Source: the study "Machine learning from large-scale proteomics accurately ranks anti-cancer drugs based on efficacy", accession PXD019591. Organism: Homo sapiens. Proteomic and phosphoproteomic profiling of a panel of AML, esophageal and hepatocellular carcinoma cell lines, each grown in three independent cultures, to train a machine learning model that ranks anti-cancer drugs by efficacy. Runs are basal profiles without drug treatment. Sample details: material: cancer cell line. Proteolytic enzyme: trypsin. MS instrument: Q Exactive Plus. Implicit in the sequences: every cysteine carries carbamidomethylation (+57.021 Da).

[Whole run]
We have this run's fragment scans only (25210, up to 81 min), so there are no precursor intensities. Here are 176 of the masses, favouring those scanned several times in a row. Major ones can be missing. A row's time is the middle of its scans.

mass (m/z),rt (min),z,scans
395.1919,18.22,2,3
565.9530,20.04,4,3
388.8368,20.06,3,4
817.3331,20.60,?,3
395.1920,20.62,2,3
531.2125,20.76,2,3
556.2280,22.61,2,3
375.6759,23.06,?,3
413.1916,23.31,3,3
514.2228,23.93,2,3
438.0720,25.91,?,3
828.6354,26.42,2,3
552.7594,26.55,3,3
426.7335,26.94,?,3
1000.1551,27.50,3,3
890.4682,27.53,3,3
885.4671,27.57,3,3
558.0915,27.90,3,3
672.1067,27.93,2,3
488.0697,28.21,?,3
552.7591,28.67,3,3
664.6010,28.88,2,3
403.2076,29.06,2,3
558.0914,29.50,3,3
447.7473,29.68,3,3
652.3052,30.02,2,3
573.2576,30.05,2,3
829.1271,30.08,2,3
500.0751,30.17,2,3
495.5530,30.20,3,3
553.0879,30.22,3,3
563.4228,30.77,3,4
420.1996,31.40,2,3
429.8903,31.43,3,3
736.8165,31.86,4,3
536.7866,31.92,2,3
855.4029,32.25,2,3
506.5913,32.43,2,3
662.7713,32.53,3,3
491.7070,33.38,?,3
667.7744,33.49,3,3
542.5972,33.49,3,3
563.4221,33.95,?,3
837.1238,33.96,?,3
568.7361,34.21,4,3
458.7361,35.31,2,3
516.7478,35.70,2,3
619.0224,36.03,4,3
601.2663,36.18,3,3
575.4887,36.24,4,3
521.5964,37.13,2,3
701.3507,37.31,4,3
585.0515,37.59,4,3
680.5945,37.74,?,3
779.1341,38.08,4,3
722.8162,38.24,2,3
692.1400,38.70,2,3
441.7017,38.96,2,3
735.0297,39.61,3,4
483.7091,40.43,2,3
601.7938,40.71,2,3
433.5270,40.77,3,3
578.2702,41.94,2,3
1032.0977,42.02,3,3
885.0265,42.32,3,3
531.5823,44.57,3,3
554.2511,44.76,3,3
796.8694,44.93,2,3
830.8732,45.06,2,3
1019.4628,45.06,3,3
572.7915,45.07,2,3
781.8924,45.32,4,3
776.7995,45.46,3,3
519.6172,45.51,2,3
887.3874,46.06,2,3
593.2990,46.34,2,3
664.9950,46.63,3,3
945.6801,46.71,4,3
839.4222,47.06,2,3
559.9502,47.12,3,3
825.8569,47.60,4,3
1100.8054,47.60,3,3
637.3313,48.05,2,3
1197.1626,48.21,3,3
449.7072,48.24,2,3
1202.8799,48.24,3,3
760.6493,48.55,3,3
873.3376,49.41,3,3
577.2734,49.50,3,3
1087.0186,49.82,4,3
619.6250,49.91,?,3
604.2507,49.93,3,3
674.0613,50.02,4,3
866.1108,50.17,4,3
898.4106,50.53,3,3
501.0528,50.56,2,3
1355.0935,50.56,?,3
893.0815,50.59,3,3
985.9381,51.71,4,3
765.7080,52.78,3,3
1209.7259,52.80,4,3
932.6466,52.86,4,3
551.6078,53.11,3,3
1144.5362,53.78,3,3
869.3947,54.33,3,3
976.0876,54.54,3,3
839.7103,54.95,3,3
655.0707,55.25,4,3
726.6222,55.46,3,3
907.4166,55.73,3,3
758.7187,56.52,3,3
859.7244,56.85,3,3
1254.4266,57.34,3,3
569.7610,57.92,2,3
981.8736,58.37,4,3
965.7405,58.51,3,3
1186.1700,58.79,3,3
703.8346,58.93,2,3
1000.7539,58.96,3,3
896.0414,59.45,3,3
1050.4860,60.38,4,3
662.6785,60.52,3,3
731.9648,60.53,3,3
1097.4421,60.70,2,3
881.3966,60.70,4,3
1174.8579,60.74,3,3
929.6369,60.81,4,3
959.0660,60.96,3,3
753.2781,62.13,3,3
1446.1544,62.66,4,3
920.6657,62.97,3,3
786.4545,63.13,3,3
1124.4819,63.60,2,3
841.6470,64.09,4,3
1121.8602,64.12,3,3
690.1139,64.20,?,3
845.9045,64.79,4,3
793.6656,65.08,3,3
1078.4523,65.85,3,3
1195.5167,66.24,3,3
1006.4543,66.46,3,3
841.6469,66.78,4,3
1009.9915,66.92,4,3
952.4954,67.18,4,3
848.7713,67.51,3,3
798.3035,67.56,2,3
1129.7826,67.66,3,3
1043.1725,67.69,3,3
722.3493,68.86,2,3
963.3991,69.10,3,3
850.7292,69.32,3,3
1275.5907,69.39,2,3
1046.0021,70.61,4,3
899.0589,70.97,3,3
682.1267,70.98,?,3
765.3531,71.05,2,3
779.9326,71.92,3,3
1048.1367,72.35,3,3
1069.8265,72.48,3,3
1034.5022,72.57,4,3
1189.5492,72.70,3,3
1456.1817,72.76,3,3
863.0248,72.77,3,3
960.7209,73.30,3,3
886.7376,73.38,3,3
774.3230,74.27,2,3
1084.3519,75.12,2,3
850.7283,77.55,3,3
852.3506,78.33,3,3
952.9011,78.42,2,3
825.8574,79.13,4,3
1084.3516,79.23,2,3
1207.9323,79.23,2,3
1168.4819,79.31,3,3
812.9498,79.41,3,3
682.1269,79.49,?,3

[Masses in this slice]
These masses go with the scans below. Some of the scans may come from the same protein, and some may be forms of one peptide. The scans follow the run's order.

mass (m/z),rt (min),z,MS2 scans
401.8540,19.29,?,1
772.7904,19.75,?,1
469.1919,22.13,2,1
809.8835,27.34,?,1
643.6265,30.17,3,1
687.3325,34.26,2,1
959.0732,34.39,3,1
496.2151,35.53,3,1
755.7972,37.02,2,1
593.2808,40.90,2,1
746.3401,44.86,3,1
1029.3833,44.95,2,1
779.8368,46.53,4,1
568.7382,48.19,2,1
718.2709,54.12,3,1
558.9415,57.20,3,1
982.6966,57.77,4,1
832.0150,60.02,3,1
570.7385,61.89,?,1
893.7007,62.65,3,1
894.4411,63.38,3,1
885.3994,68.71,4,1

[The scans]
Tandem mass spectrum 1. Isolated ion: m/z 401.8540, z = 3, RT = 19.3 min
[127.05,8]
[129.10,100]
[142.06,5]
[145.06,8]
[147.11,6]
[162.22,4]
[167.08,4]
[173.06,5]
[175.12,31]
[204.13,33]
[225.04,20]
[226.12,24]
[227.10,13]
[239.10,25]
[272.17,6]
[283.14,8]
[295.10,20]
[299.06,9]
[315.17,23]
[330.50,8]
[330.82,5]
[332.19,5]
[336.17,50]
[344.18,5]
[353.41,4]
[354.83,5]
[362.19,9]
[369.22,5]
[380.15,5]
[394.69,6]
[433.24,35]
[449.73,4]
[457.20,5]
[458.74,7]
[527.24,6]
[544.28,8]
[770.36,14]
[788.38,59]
Plausible peptides: {"DGDKPEETQGK": "near certain, 99%"}
Source protein: Neutral alpha-glucosidase AB (GANAB, Q14697)
Explained peaks:
129.10,y1-H2O
788.38,y7
433.24,y4
204.13,y2
315.17,y3-NH3
770.36,y7-H2O
145.06,a2
544.28,y5-H2O
458.74,y8(2+)
394.69,y7(2+)
147.11,y1
332.19,y3
173.06,b2
449.73,y8-H2O(2+)

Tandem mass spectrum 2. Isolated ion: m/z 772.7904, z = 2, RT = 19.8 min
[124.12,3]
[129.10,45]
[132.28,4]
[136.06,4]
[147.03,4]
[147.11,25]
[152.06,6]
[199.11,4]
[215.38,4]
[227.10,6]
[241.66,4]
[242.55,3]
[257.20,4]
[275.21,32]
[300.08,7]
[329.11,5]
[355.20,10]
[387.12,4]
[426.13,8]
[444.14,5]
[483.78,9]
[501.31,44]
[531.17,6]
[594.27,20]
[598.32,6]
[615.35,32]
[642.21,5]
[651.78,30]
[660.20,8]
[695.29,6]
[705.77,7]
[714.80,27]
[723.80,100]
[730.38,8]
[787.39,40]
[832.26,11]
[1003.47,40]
Plausible peptides: {"GSDS(ph)DSEGDNPEKK": "near certain, 99%"}
Source protein: Vacuolar protein sorting-associated protein 4A (VPS4A, Q9UN37)
Explained peaks:
723.80,prec-H3PO4(2+)
129.10,y1-H2O
501.31,y4
787.39,y7
1003.47,y9
615.35,y5
275.21,y2
651.78,y12-H3PO4(2+)
147.11,y1
594.27,y11-H3PO4(2+)
832.26,b9-H3PO4
355.20,internal-PEK
660.20,b7-H3PO4
730.38,y6
695.29,y13-H3PO4(2+)
598.32,y5-NH3
227.10,internal-PE
531.17,b6-H3PO4
444.14,b5-H3PO4
329.11,b4-H3PO4
199.11,internal-PE-CO
257.20,y2-H2O

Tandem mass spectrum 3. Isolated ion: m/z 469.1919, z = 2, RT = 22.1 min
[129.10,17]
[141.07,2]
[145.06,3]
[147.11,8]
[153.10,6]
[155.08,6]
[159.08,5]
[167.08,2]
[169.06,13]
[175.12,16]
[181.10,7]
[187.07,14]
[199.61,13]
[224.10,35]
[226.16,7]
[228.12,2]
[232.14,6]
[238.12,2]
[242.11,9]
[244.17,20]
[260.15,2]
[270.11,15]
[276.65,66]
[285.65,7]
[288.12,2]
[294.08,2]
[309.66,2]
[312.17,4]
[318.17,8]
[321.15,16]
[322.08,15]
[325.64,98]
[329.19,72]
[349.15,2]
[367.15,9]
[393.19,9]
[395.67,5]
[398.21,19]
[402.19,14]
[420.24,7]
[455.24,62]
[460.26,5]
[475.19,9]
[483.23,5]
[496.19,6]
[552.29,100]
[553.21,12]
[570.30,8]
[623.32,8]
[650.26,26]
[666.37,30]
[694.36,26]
Plausible peptides: {"EGTPGS(ph)PGR": "near certain, 99%"}
Source protein: AT-rich interactive domain-containing protein 3A (ARID3A, Q99856)
Explained peaks:
552.29,y6-H3PO4
325.64,y6(2+)
329.19,y3
276.65,y6-H3PO4(2+)
455.24,y5-H3PO4
650.26,y6
398.21,y4-H3PO4
175.12,y1
270.11,b3-H2O
322.08,internal-PGS(ph)
187.07,b2
169.06,b2-H2O
199.61,y4-H3PO4(2+)
553.21,y5
367.15,y7-H2O(2+)
232.14,y2
496.19,y4
155.08,internal-PG
395.67,y8-H2O(2+)
159.08,a2
312.17,y3-NH3
288.12,b3
228.12,y5-H3PO4(2+)

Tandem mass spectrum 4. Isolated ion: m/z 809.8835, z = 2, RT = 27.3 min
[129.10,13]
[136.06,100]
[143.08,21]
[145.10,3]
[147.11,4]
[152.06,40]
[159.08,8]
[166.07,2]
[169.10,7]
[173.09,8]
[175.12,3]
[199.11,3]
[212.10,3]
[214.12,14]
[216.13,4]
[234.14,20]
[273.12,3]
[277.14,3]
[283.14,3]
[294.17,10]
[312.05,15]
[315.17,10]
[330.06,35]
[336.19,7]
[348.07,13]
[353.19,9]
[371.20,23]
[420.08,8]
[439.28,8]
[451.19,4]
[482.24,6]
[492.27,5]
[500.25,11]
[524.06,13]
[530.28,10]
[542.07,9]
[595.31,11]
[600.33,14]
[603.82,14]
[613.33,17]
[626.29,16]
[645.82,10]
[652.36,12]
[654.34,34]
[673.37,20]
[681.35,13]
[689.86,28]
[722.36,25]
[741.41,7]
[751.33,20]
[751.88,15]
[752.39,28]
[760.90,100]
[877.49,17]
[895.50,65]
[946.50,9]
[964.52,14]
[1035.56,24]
Plausible peptides: {"AAATGNAS(ph)PGKLEHSK": "near certain, 99%"}
Source protein: Lysine-specific histone demethylase 2 (KDM1B, Q8NB78)
Explained peaks:
760.90,prec-H3PO4(2+)
895.50,y8
654.34,y13-H3PO4(2+)
689.86,y14-H3PO4(2+)
1035.56,y10-H3PO4
371.20,y3
143.08,b2
234.14,y2
613.33,y5
877.49,y8-H2O
626.29,b8-H3PO4
964.52,y9-H3PO4
603.82,y12-H3PO4(2+)
214.12,b3
129.10,y1-H2O
500.25,y4
315.17,b4
353.19,y3-H2O
159.08,internal-TG
173.09,internal-AT
482.24,y4-H2O
147.11,y1
216.13,y2-H2O
273.12,internal-TGN
145.10,internal-AT-CO

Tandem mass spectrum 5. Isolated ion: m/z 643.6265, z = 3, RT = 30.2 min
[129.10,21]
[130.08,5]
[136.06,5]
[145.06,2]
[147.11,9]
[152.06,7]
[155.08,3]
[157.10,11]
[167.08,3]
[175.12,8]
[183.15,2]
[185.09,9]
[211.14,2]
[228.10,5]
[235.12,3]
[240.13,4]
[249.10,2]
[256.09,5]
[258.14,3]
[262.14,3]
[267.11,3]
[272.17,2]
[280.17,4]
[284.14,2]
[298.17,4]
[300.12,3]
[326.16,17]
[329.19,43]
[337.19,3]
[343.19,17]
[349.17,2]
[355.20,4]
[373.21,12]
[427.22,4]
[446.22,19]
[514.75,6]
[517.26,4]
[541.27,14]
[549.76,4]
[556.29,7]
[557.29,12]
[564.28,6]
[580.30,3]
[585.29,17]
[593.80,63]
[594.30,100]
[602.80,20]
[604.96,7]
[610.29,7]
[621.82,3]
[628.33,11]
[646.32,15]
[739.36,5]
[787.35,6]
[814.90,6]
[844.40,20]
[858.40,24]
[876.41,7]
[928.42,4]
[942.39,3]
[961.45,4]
Plausible peptides: {"SPLEHSS(ph)PEKEAPSPEK": "likely, 75%", "SPLEHS(ph)SPEKEAPSPEK": "long shot, 25%"}
Source protein: Unconventional myosin-IXb (MYO9B, Q13459)
Explained peaks, taking the likeliest candidate:
129.10,y1-H2O
326.16,b6(2+)
373.21,y3
557.29,y5
157.10,a2
628.33,y6
147.11,y1
185.09,b2
556.29,y10(2+)
564.28,b5
130.08,y1-NH3
739.36,y7-H2O
280.17,b3-H2O
298.17,b3
355.20,y3-H2O
427.22,b4
167.08,b2-H2O
258.14,y2-H2O

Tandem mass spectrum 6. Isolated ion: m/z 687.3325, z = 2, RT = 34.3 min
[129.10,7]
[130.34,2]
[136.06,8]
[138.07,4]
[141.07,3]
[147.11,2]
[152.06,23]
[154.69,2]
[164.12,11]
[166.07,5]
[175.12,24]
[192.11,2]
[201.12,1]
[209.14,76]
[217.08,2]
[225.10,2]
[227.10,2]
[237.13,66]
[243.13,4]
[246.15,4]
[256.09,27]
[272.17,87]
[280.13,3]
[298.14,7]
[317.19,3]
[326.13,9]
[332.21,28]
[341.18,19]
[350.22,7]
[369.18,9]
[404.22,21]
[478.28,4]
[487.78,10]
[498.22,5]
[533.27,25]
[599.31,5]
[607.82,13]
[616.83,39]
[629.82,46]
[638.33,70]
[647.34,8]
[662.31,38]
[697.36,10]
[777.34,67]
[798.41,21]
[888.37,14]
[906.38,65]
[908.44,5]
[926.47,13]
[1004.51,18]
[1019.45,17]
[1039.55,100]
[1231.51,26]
Plausible peptides: {"HVLQTAVADS(ph)PR": "very likely, 85%", "HVLQT(ph)AVADSPR": "long shot, 15%"}
Source protein: Treslin (TICRR, Q7Z2Z1)
Explained peaks, taking the likeliest candidate:
1039.55,y10-H3PO4
272.17,y2
209.14,a2
237.13,b2
332.21,b3-H2O
175.12,y1
798.41,y8-H3PO4
1004.51,b10-H3PO4
926.47,y9-H3PO4
697.36,y7-H3PO4
350.22,b3
478.28,b4

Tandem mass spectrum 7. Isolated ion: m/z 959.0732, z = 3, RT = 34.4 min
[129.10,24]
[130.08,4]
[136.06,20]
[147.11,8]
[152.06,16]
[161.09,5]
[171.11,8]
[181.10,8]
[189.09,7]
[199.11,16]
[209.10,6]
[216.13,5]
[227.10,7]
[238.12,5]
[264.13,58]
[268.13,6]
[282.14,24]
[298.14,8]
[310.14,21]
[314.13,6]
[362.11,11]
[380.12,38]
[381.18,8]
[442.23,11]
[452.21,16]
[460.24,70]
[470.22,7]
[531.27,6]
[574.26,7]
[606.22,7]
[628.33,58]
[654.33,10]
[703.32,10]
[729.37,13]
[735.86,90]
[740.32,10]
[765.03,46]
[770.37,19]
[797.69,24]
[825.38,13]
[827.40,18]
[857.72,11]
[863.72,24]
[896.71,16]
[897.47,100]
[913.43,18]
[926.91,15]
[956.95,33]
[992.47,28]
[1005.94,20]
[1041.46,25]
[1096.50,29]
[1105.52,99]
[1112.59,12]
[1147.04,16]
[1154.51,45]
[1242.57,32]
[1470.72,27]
Plausible peptides: {"TSPTT(ph)PEASATNS(ph)PCTSKPATPAPSEK": "toss-up, 50%", "TS(ph)PTTPEASATNS(ph)PCTSKPATPAPSEK": "long shot, 35%", "TSPT(ph)TPEASATNS(ph)PCTSKPATPAPSEK": "long shot, 10%"}
Source protein: Chromodomain-helicase-DNA-binding protein 3 (CHD3, Q12873)
Explained peaks, taking the likeliest candidate:
897.47,y9
1105.52,y22-H3PO4(2+)
735.86,y14(2+)
460.24,y4
628.33,y6
1154.51,y22(2+)
380.12,internal-PTT(ph)
956.95,y19-H3PO4(2+)
992.47,y20-H3PO4(2+)
1470.72,y14
1041.46,y20(2+)
129.10,y1-H2O
1005.94,y19(2+)
770.37,y15-H3PO4(2+)
827.40,y16-H3PO4(2+)
913.43,y18-H3PO4(2+)
199.11,internal-PT
926.91,y17(2+)
729.37,y7
1112.59,y11
442.23,y4-H2O
362.11,internal-PTT(ph)-H2O
171.11,internal-PT-CO
181.10,internal-PT-H2O
298.14,internal-PEA
147.11,y1
574.26,internal-PCTSK
470.22,b5-H3PO4
227.10,internal-PE
606.22,internal-PTT(ph)PE
189.09,b2
314.13,internal-PSE
531.27,y5
268.13,b3-H2O
161.09,a2
216.13,internal-SK
130.08,y1-NH3

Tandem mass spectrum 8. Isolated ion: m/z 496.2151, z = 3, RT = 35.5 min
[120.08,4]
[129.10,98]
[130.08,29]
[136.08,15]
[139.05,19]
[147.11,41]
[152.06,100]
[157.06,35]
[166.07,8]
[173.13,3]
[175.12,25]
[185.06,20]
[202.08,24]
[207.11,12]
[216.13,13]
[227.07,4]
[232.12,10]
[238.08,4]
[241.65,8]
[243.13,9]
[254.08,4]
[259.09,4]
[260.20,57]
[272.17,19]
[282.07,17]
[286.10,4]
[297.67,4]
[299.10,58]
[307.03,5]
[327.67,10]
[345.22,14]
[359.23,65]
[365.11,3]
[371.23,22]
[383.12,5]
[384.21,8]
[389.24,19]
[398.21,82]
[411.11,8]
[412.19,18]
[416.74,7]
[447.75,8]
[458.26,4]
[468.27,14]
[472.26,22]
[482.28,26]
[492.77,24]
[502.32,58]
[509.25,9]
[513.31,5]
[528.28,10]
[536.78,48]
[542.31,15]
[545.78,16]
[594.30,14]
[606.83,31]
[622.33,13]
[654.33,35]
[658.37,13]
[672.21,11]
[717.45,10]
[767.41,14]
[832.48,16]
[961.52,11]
Plausible peptides: {"S(ph)DNEEDSKIELK": "near certain, 99%"}
Source protein: Lamina-associated polypeptide 2, isoforms beta/gamma (TMPO, P42167)
Explained peaks:
129.10,y1-H2O
359.23,y6(2+)
502.32,y4
299.10,b3-H3PO4
260.20,y2
536.78,y9-H2O(2+)
147.11,y1
130.08,y1-NH3
472.26,y8-H2O(2+)
371.23,y3-H2O
185.06,b2-H3PO4
389.24,y3
545.78,y9(2+)
832.48,y7
594.30,y10-NH3(2+)
961.52,y8
672.21,b6-H3PO4
717.45,y6
416.74,y7(2+)
458.26,internal-SKIE

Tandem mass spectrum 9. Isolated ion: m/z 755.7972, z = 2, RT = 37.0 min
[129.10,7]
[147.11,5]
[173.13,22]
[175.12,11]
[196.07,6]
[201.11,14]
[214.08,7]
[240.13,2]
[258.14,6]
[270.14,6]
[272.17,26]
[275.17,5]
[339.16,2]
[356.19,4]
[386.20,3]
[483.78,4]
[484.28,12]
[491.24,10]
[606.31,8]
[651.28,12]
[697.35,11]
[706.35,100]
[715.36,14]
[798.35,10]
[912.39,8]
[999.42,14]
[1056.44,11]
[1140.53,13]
Plausible peptides: {"SLS(ph)SGSNFCSEQK": "toss-up, 55%", "S(ph)LSSGSNFCSEQK": "long shot, 35%", "SLSS(ph)GSNFCSEQK": "long shot, 10%"}
Source protein: Methyl-CpG-binding domain protein 4 (MBD4, O95243)
Explained peaks, taking the likeliest candidate:
173.13,a2
999.42,y8
651.28,y5
1056.44,y9
798.35,y6
491.24,y4
912.39,y7
129.10,y1-H2O
270.14,b3-H3PO4
258.14,y2-NH3
275.17,y2
147.11,y1
386.20,y3-H2O

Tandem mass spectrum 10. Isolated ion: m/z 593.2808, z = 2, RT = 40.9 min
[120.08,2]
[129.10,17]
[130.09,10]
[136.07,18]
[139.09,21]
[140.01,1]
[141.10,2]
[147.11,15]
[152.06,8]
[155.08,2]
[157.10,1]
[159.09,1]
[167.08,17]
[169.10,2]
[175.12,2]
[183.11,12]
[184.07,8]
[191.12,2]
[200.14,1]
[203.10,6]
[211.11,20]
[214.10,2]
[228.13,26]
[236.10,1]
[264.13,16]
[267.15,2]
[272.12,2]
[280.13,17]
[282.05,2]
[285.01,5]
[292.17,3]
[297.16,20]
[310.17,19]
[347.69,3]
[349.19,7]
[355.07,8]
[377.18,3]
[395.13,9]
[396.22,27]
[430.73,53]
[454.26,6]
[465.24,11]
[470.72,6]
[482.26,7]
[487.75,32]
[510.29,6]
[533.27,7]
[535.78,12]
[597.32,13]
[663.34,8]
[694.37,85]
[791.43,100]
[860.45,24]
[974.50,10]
Plausible peptides: {"LNS(ph)PPSSIYK": "near certain, 99%"}
Source protein: Fibronectin type III domain-containing protein 3B (FNDC3B, Q53EP0)
Explained peaks:
791.43,y7
694.37,y6
430.73,y8-H3PO4(2+)
487.75,y9-H3PO4(2+)
396.22,y7(2+)
228.13,b2
860.45,y8-H3PO4
211.11,b2-NH3
297.16,b3-H3PO4
310.17,y2
129.10,y1-H2O
147.11,y1
597.32,y5
974.50,y9-H3PO4
130.09,y1-NH3
395.13,b3
482.26,internal-PPSSI
510.29,y4
347.69,y6(2+)
292.17,y2-H2O
282.05,internal-NS(ph)
272.12,internal-PSS
200.14,a2

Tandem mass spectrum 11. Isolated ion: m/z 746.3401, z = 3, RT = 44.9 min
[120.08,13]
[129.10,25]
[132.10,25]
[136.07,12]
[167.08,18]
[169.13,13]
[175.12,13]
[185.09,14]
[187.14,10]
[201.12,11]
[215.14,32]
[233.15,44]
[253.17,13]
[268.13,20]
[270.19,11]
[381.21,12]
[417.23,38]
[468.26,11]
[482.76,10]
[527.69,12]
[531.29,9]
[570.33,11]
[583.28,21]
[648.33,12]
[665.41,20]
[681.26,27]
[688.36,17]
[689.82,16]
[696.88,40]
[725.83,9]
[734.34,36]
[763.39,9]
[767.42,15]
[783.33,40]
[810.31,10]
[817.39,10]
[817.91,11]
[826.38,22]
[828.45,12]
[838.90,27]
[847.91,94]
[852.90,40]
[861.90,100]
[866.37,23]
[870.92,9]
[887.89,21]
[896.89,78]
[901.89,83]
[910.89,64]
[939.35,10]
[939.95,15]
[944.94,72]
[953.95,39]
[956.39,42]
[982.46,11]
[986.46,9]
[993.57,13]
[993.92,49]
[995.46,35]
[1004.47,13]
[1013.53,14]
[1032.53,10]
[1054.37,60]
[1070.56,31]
Plausible peptides: {"IRS(ph)EDEEDLGNARPSAPSTL": "near certain, 99%"}
Source protein: Tudor domain-containing protein 3 (TDRD3, Q9H7E2)
Explained peaks:
861.90,b16-H3PO4(2+)
901.89,b16-H2O(2+)
910.89,b16(2+)
1054.37,b8
993.92,b18-H2O(2+)
233.15,y2
956.39,b8-H3PO4
783.33,b13(2+)
953.95,b18-H3PO4(2+)
417.23,y4
734.34,b13-H3PO4(2+)
215.14,y2-H2O
1070.56,y11
681.26,b5
132.10,y1
866.37,b15-H2O(2+)
826.38,b15-H3PO4(2+)
583.28,b5-H3PO4
167.08,internal-PS-H2O
185.09,internal-PS
1013.53,y10
1004.47,b19-H3PO4(2+)
253.17,b2-NH3
527.69,b8(2+)
828.45,y8
270.19,b2
468.26,b4-H3PO4
939.35,b7
810.31,b6

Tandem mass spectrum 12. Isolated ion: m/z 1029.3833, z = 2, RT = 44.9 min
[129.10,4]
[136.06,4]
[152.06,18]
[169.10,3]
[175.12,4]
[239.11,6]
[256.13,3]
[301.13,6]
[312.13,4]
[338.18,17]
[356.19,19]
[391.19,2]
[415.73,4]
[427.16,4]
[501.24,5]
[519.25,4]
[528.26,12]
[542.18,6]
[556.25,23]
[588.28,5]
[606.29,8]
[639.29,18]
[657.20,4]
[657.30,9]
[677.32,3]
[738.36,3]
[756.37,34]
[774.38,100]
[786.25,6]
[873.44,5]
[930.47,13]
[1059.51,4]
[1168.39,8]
Plausible peptides: {"GGQS(ph)DDDEDEGVPASYHTV": "near certain, 99%"}
Source protein: Golgi-specific brefeldin A-resistance guanine nucleotide exchange factor 1 (GBF1, Q92538)
Explained peaks:
774.38,y7
756.37,y7-H2O
556.25,internal-PASYH
356.19,y3
338.18,y3-H2O
930.47,y9
657.30,internal-PASYHT
606.29,y5
301.13,internal-YH
542.18,b6-H3PO4
786.25,b8-H3PO4
239.11,internal-HT
588.28,y5-H2O
873.44,y8
501.24,y4-H2O
519.25,y4
1059.51,y10
657.20,b7-H3PO4
312.13,b4-H3PO4
427.16,b5-H3PO4
677.32,y6
256.13,internal-PAS
169.10,internal-PA

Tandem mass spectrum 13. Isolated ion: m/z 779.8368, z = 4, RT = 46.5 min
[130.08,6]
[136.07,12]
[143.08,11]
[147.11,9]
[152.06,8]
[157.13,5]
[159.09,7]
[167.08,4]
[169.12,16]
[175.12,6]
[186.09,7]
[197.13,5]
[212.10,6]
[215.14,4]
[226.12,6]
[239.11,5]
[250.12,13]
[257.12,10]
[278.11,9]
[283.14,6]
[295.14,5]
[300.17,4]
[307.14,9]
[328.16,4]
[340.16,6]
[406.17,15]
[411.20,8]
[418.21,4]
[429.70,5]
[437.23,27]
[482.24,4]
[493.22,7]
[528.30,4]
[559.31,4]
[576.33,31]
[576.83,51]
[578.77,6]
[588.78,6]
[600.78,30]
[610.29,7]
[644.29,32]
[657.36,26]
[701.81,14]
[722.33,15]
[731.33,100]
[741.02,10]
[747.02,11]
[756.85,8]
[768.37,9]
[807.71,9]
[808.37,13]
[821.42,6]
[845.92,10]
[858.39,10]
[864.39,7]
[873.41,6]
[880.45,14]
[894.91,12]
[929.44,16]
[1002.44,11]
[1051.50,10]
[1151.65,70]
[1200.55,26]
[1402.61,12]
Plausible peptides: {"AAGGATAGS(ph)RQPS(ph)VETLDSPTGSHVEWCK": "long shot, 30%", "AAGGATAGS(ph)RQPSVET(ph)LDSPTGSHVEWCK": "long shot, 20%", "AAGGAT(ph)AGS(ph)RQPSVETLDSPTGSHVEWCK": "long shot, 15%", "AAGGAT(ph)AGSRQPS(ph)VETLDSPTGSHVEWCK": "long shot, 10%"}
Source protein: Phosphatidylinositol-3-phosphate phosphatase MTMR1 (MTMR1, Q13613), if the peptide is right
Explained peaks, taking the likeliest candidate:
644.29,y11(2+)
600.78,y10(2+)
1200.55,y10
701.81,y12(2+)
1402.61,y12
1002.44,y8
143.08,b2
257.12,b4
858.39,y6
307.14,y2
147.11,y1
411.20,b6-H2O
493.22,y3
864.39,y15-H2O(2+)
186.09,internal-AGG
159.09,imm(W)
239.11,b4-H2O
429.70,y6(2+)
328.16,b5
300.17,a5
482.24,b7-H2O

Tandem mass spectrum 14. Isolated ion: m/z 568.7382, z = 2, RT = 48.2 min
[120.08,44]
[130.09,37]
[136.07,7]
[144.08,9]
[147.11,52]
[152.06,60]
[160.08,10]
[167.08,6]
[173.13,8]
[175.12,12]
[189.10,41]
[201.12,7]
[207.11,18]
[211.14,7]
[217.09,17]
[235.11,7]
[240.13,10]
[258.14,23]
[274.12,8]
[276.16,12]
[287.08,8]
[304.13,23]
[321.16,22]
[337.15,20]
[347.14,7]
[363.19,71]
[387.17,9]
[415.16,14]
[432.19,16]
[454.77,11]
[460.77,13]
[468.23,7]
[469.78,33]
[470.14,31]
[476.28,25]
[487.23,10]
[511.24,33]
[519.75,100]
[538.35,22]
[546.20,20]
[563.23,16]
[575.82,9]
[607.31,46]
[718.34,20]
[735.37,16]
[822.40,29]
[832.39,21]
Plausible peptides: {"S(ph)FSQMISEK": "near certain, 98%"}
Source protein: Unconventional myosin-IXb (MYO9B, Q13459)
Explained peaks:
519.75,prec-H3PO4(2+)
363.19,y3
147.11,y1
607.31,y5
120.08,imm(F)
130.09,y1-NH3
822.40,y7
304.13,b3-H3PO4
258.14,y2-H2O
718.34,y6-NH3
207.11,internal-FS-CO
217.09,b2-H3PO4
432.19,b4-H3PO4
563.23,b5-H3PO4
735.37,y6
276.16,y2
287.08,a2
173.13,internal-IS-CO
347.14,internal-SQM
235.11,internal-FS
201.12,internal-IS

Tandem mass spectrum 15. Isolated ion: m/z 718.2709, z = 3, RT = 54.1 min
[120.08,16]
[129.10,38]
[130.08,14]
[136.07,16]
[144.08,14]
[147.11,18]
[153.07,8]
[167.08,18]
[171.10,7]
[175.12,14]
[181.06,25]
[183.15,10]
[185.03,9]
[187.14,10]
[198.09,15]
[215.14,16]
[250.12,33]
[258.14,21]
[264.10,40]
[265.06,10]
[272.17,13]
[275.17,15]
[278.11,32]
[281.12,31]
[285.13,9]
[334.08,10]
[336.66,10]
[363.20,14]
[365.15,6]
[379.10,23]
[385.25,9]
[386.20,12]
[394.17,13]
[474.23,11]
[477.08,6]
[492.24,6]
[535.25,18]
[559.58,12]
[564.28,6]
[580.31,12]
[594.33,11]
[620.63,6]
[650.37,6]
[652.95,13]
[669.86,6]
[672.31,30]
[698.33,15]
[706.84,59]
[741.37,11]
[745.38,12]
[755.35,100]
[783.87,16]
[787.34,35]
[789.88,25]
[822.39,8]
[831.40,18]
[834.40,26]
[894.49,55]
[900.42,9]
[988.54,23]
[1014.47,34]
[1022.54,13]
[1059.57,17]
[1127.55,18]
Plausible peptides: {"S(ph)QT(ph)PS(ph)PSTLNIDHMEQK": "near certain, 98%"}
Source protein: Ral GTPase-activating protein subunit alpha-1 (RALGAPA1, Q6GYQ0)
Explained peaks:
706.84,y12(2+)
129.10,y1-H2O
787.34,y6
1014.47,y8
672.31,y5
789.88,y14-H3PO4(2+)
379.10,b3-H3PO4
258.14,y2-NH3
147.11,y1
535.25,y4
1127.55,y9
198.09,b2-H3PO4
275.17,y2
698.33,y12-NH3(2+)
130.08,y1-NH3
394.17,y6(2+)
386.20,y3-H2O
559.58,y14(3+)
336.66,y5(2+)
900.42,y7
564.28,y9(2+)
477.08,b3

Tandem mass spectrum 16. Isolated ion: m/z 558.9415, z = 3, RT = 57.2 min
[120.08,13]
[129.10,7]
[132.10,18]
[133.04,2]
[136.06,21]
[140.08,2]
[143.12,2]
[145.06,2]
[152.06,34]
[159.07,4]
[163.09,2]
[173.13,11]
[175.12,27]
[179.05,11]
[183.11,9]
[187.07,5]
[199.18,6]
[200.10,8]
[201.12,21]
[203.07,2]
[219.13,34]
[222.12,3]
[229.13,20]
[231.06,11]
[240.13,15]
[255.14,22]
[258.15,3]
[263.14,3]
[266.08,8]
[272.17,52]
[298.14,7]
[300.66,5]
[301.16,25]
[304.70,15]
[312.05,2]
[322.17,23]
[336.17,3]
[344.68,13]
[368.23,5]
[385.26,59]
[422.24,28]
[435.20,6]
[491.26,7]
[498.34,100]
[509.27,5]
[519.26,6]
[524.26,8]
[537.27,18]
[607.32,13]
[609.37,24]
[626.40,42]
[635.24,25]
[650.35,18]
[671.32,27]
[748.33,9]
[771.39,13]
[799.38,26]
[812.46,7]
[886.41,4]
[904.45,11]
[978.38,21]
Plausible peptides: {"(pyro)-QKT(ph)VDIDDAQILPR": "near certain, 99%"}
Source protein: Ral GTPase-activating protein subunit alpha-1 (RALGAPA1, Q6GYQ0)
Explained peaks:
498.34,y4
385.26,y3
272.17,y2
626.40,y5
422.24,b4-H3PO4
175.12,y1
635.24,b5
609.37,y5-NH3
255.14,y2-NH3
978.38,b8
650.35,b6-H3PO4
537.27,b5-H3PO4
240.13,b2
231.06,internal-DD
748.33,b6
200.10,internal-AQ
812.46,y7
368.23,y3-NH3
187.07,internal-DA
159.07,internal-DA-CO
222.12,b2-H2O
203.07,internal-DD-CO

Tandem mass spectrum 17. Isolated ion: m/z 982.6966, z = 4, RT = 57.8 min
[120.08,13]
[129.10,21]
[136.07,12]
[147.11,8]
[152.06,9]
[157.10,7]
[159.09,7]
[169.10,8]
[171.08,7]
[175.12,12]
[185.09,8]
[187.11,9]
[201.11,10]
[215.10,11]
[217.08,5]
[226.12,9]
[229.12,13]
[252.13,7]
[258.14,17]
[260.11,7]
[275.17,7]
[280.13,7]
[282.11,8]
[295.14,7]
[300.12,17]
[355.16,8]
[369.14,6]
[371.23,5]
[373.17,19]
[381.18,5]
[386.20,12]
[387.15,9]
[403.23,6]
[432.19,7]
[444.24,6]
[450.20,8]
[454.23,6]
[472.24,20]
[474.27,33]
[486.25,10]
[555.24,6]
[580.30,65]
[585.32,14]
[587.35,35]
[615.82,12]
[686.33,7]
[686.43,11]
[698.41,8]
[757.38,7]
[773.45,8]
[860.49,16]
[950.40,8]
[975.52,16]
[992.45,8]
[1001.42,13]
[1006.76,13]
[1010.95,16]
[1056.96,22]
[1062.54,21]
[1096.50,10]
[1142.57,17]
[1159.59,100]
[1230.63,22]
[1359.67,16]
Plausible peptides: {"VDTGVILEEGELKDDGEDS(ph)EMQVEAPSDSSVIAQQK": "near certain, 99%"}
Source protein: Cleavage and polyadenylation specificity factor subunit 2 (CPSF2, Q9P2I0)
Explained peaks:
1159.59,y11
580.30,y11(2+)
587.35,y5
474.27,y4
1230.63,y12
1062.54,y10
129.10,y1-H2O
472.24,b5
373.17,b4
1142.57,b11
258.14,y2-NH3
300.12,internal-PSD
860.49,y8
1359.67,y13
975.52,y9
585.32,b6
229.12,internal-VE
615.82,y12(2+)
386.20,y3-NH3
215.10,b2
486.25,internal-ELKD
387.15,internal-PSDS
187.11,a2
355.16,b4-H2O
773.45,y7
185.09,internal-PS
169.10,internal-AP
282.11,internal-PSD-H2O
992.45,b19-H3PO4(2+)
698.41,b7
147.11,y1
260.11,internal-MQ
157.10,internal-GV
275.17,y2
403.23,y3
454.23,b5-H2O
444.24,a5
371.23,internal-ELK
217.08,internal-DT

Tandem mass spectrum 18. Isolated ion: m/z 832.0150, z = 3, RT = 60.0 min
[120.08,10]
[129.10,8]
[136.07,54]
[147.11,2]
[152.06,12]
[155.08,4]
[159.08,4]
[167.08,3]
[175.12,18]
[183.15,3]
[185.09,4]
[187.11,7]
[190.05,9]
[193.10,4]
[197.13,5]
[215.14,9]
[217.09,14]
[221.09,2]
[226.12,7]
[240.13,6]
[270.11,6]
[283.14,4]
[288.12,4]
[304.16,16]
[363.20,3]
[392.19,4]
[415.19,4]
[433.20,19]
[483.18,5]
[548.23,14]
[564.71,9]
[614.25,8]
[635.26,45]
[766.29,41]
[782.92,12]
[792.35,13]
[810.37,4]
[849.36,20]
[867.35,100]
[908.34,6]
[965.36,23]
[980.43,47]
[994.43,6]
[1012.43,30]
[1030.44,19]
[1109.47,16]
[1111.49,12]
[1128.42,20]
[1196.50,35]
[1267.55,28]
Plausible peptides: {"(pyro)-QTS(ph)KGEDVGYVASEITMSDEER": "toss-up, 60%", "(pyro)-QT(ph)SKGEDVGYVASEITMSDEER": "toss-up, 40%"}
Source protein: SAM and SH3 domain-containing protein 1 (SASH1, O94885)
Explained peaks, taking the likeliest candidate:
867.35,y7
136.07,imm(Y)
980.43,y8
635.26,y5
1196.50,y10
1267.55,y11
965.36,b9
1128.42,b10
433.20,y3
1030.44,b10-H3PO4
175.12,y1
304.16,y2
1109.47,y9
548.23,y4
564.71,b10(2+)
215.14,internal-IT
614.25,b11(2+)
270.11,internal-ASE-H2O
908.34,b8
197.13,internal-IT-H2O
483.18,b9(2+)
193.10,internal-GY-CO
185.09,a2
288.12,internal-ASE
415.19,y3-H2O
221.09,internal-GY

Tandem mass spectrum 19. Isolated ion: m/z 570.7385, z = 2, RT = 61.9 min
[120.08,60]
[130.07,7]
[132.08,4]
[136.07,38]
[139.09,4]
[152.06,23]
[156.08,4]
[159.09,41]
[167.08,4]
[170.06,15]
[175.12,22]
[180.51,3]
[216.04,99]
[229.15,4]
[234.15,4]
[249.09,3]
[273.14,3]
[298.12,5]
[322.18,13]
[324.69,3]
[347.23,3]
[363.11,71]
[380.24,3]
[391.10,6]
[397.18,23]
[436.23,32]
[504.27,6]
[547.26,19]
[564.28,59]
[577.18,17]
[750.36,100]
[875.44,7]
Plausible peptides: {"Y(ph)FWQNFR": "near certain, 98%"}
Source protein: SAM and SH3 domain-containing protein 1 (SASH1, O94885)
Explained peaks:
750.36,y5
216.04,a1
363.11,a2
120.08,imm(F)
564.28,y4
159.09,imm(W)
436.23,y3
175.12,y1
547.26,y4-NH3
577.18,b3
322.18,y2
391.10,b2

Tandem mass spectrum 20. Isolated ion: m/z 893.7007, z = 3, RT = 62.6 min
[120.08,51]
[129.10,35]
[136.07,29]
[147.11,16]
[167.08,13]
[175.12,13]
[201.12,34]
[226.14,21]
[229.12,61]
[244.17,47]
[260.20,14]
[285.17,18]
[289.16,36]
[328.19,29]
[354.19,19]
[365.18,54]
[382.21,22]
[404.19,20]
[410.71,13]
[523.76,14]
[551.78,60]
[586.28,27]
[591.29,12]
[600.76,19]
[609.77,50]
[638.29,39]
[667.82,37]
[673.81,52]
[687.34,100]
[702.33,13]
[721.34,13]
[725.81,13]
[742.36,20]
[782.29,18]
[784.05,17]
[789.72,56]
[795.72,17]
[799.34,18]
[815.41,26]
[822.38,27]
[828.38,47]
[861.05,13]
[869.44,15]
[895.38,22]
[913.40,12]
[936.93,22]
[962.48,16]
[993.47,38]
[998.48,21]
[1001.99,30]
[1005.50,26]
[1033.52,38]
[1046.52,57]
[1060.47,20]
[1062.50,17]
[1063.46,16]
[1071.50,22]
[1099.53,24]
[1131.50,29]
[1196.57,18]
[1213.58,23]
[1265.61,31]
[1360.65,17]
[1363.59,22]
Plausible peptides: {"RQS(ph)FGGSLFAYS(ph)PGGAHGMLSS(ph)PK": "toss-up, 60%", "RQS(ph)FGGSLFAYS(ph)PGGAHGMLS(ph)SPK": "long shot, 15%", "RQS(ph)FGGSLFAY(ph)SPGGAHGMLSS(ph)PK": "long shot, 5%", "RQSFGGS(ph)LFAYS(ph)PGGAHGMLSS(ph)PK": "long shot, 5%"}
Source protein: AT-rich interactive domain-containing protein 3A (ARID3A, Q99856)
Explained peaks, taking the likeliest candidate:
120.08,imm(F)
609.77,y12(2+)
244.17,y2
1033.52,b10-H3PO4
129.10,y1-H2O
1131.50,b10
815.41,b8-H3PO4
895.38,b8-H2O
1363.59,b12-H3PO4
354.19,b3-H3PO4
600.76,y12-H2O(2+)
285.17,b2
799.34,y7
782.29,b7-H2O
962.48,b9-H3PO4
147.11,y1
725.81,y14-H3PO4(2+)
702.33,b7-H3PO4
861.05,prec-H3PO4(3+)
913.40,b8

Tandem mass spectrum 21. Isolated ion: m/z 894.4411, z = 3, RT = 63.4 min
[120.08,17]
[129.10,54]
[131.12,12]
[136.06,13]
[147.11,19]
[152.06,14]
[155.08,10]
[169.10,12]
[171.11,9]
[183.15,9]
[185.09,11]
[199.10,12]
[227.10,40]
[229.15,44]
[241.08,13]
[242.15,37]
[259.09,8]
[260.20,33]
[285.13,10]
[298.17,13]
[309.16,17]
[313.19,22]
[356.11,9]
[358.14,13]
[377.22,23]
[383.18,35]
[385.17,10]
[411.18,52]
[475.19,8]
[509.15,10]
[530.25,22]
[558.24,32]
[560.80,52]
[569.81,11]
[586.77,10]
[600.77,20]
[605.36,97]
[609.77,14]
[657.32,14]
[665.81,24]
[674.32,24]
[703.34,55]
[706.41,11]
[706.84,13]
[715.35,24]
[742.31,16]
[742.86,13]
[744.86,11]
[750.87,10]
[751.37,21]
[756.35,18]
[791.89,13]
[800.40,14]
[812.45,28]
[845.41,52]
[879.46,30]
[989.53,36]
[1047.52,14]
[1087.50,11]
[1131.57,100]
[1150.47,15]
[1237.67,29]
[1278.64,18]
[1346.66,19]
Plausible peptides: {"LQALKEEPQTVPEMPGETPPLS(ph)PI": "very likely, 90%"}
Source protein: Transcription factor Jun (JUN, P05412)
Explained peaks:
605.36,y6-H3PO4
703.34,y6
560.80,b10-H2O(2+)
229.15,y2
242.15,b2
989.53,y10-H3PO4
1237.67,b11
812.45,b7
313.19,b3
1346.66,y13-H3PO4
298.17,y3-H3PO4
358.14,internal-PEM
1087.50,y10
569.81,b10(2+)
706.41,y7-H3PO4
385.17,internal-PGET
475.19,internal-PPLS(ph)

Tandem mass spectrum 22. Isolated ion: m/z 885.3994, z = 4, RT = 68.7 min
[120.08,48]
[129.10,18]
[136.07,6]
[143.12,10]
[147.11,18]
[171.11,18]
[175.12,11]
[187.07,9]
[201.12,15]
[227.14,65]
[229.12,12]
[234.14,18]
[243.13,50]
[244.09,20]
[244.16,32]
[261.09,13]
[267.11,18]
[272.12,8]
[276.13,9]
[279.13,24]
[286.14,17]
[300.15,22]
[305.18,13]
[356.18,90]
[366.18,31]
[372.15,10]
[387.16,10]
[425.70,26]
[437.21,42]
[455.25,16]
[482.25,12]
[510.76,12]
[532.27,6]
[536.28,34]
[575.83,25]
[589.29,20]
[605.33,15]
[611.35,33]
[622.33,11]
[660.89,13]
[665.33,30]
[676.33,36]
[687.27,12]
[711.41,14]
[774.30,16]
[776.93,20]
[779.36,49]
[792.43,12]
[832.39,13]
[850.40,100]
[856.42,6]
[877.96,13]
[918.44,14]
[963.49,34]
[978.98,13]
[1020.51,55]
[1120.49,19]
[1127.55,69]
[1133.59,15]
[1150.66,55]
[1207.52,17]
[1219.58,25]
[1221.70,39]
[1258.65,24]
Plausible peptides: {"(ac)-ALEVGDMEDGQLS(ph)DSDSDMTVAPSDRPLQLPK": "very likely, 85%", "(ac)-ALEVGDMEDGQLSDS(ph)DSDMTVAPSDRPLQLPK": "long shot, 5%"}
Source protein: Phosphorylated adapter RNA export protein (PHAX, Q9H814)
Explained peaks, taking the likeliest candidate:
356.18,b3
1127.55,y21-H3PO4(2+)
227.14,b2
1150.66,y10
1221.70,y11
611.35,y11(2+)
244.16,y2
575.83,y10(2+)
776.93,y14(2+)
147.11,y1
129.10,y1-H2O
286.14,internal-EVG
455.25,b4
711.41,y13(2+)
877.96,y16(2+)
660.89,y12(2+)
978.98,y18(2+)
272.12,internal-VGD

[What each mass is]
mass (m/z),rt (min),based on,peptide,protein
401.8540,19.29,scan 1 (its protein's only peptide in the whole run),DGDKPEETQGK,GANAB (rests on one peptide)
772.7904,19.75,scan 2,GSDS(ph)DSEGDNPEKK,VPS4A
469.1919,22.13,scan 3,EGTPGS(ph)PGR,ARID3A
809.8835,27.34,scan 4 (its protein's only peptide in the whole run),AAATGNAS(ph)PGKLEHSK,KDM1B (rests on one peptide)
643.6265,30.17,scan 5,SPLEHSS(ph)PEKEAPSPEK (site uncertain),MYO9B
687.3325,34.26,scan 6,HVLQTAVADS(ph)PR (site uncertain),TICRR
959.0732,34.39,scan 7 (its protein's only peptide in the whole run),TSPTT(ph)PEASATNS(ph)PCTSKPATPAPSEK (site uncertain),CHD3 (rests on one peptide)
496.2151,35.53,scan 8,S(ph)DNEEDSKIELK,TMPO
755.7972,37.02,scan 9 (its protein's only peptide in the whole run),SLS(ph)SGSNFCSEQK (site uncertain),MBD4 (rests on one peptide)
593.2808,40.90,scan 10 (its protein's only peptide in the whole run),LNS(ph)PPSSIYK,FNDC3B (rests on one peptide)
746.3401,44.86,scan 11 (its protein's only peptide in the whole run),IRS(ph)EDEEDLGNARPSAPSTL,TDRD3 (rests on one peptide)
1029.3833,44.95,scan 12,GGQS(ph)DDDEDEGVPASYHTV,GBF1
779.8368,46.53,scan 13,AAGGATAGS(ph)RQPS(ph)VETLDSPTGSHVEWCK (only a guess),"MTMR1, if the peptide is right"
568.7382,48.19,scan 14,S(ph)FSQMISEK,MYO9B
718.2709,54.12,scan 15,S(ph)QT(ph)PS(ph)PSTLNIDHMEQK,RALGAPA1
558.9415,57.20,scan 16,(pyro)-QKT(ph)VDIDDAQILPR,RALGAPA1
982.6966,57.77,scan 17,VDTGVILEEGELKDDGEDS(ph)EMQVEAPSDSSVIAQQK,CPSF2
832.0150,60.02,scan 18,(pyro)-QTS(ph)KGEDVGYVASEITMSDEER (site uncertain),SASH1
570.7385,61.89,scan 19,Y(ph)FWQNFR,SASH1
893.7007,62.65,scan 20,RQS(ph)FGGSLFAYS(ph)PGGAHGMLSS(ph)PK (site uncertain),ARID3A
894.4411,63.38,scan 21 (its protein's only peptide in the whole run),LQALKEEPQTVPEMPGETPPLS(ph)PI,JUN (rests on one peptide)
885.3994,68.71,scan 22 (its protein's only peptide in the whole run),(ac)-ALEVGDMEDGQLS(ph)DSDSDMTVAPSDRPLQLPK (site uncertain),PHAX (rests on one peptide)

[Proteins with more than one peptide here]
- Scans 3 and 20: 2 peptides of AT-rich interactive domain-containing protein 3A (ARID3A, Q99856). These scans cover residues 96-104 and 351-374 of its 593 residues.
- Scans 5 and 14: 2 peptides of Unconventional myosin-IXb (MYO9B, Q13459). These scans cover residues 1043-1051 and 1109-1125 of its 2157 residues.
- Scans 15 and 16: 2 peptides of Ral GTPase-activating protein subunit alpha-1 (RALGAPA1, Q6GYQ0). These scans cover residues 752-765 and 1000-1016 of its 2036 residues.
- Scans 18 and 19: 2 peptides of SAM and SH3 domain-containing protein 1 (SASH1, O94885). These scans cover residues 153-159 and 168-189 of its 1247 residues.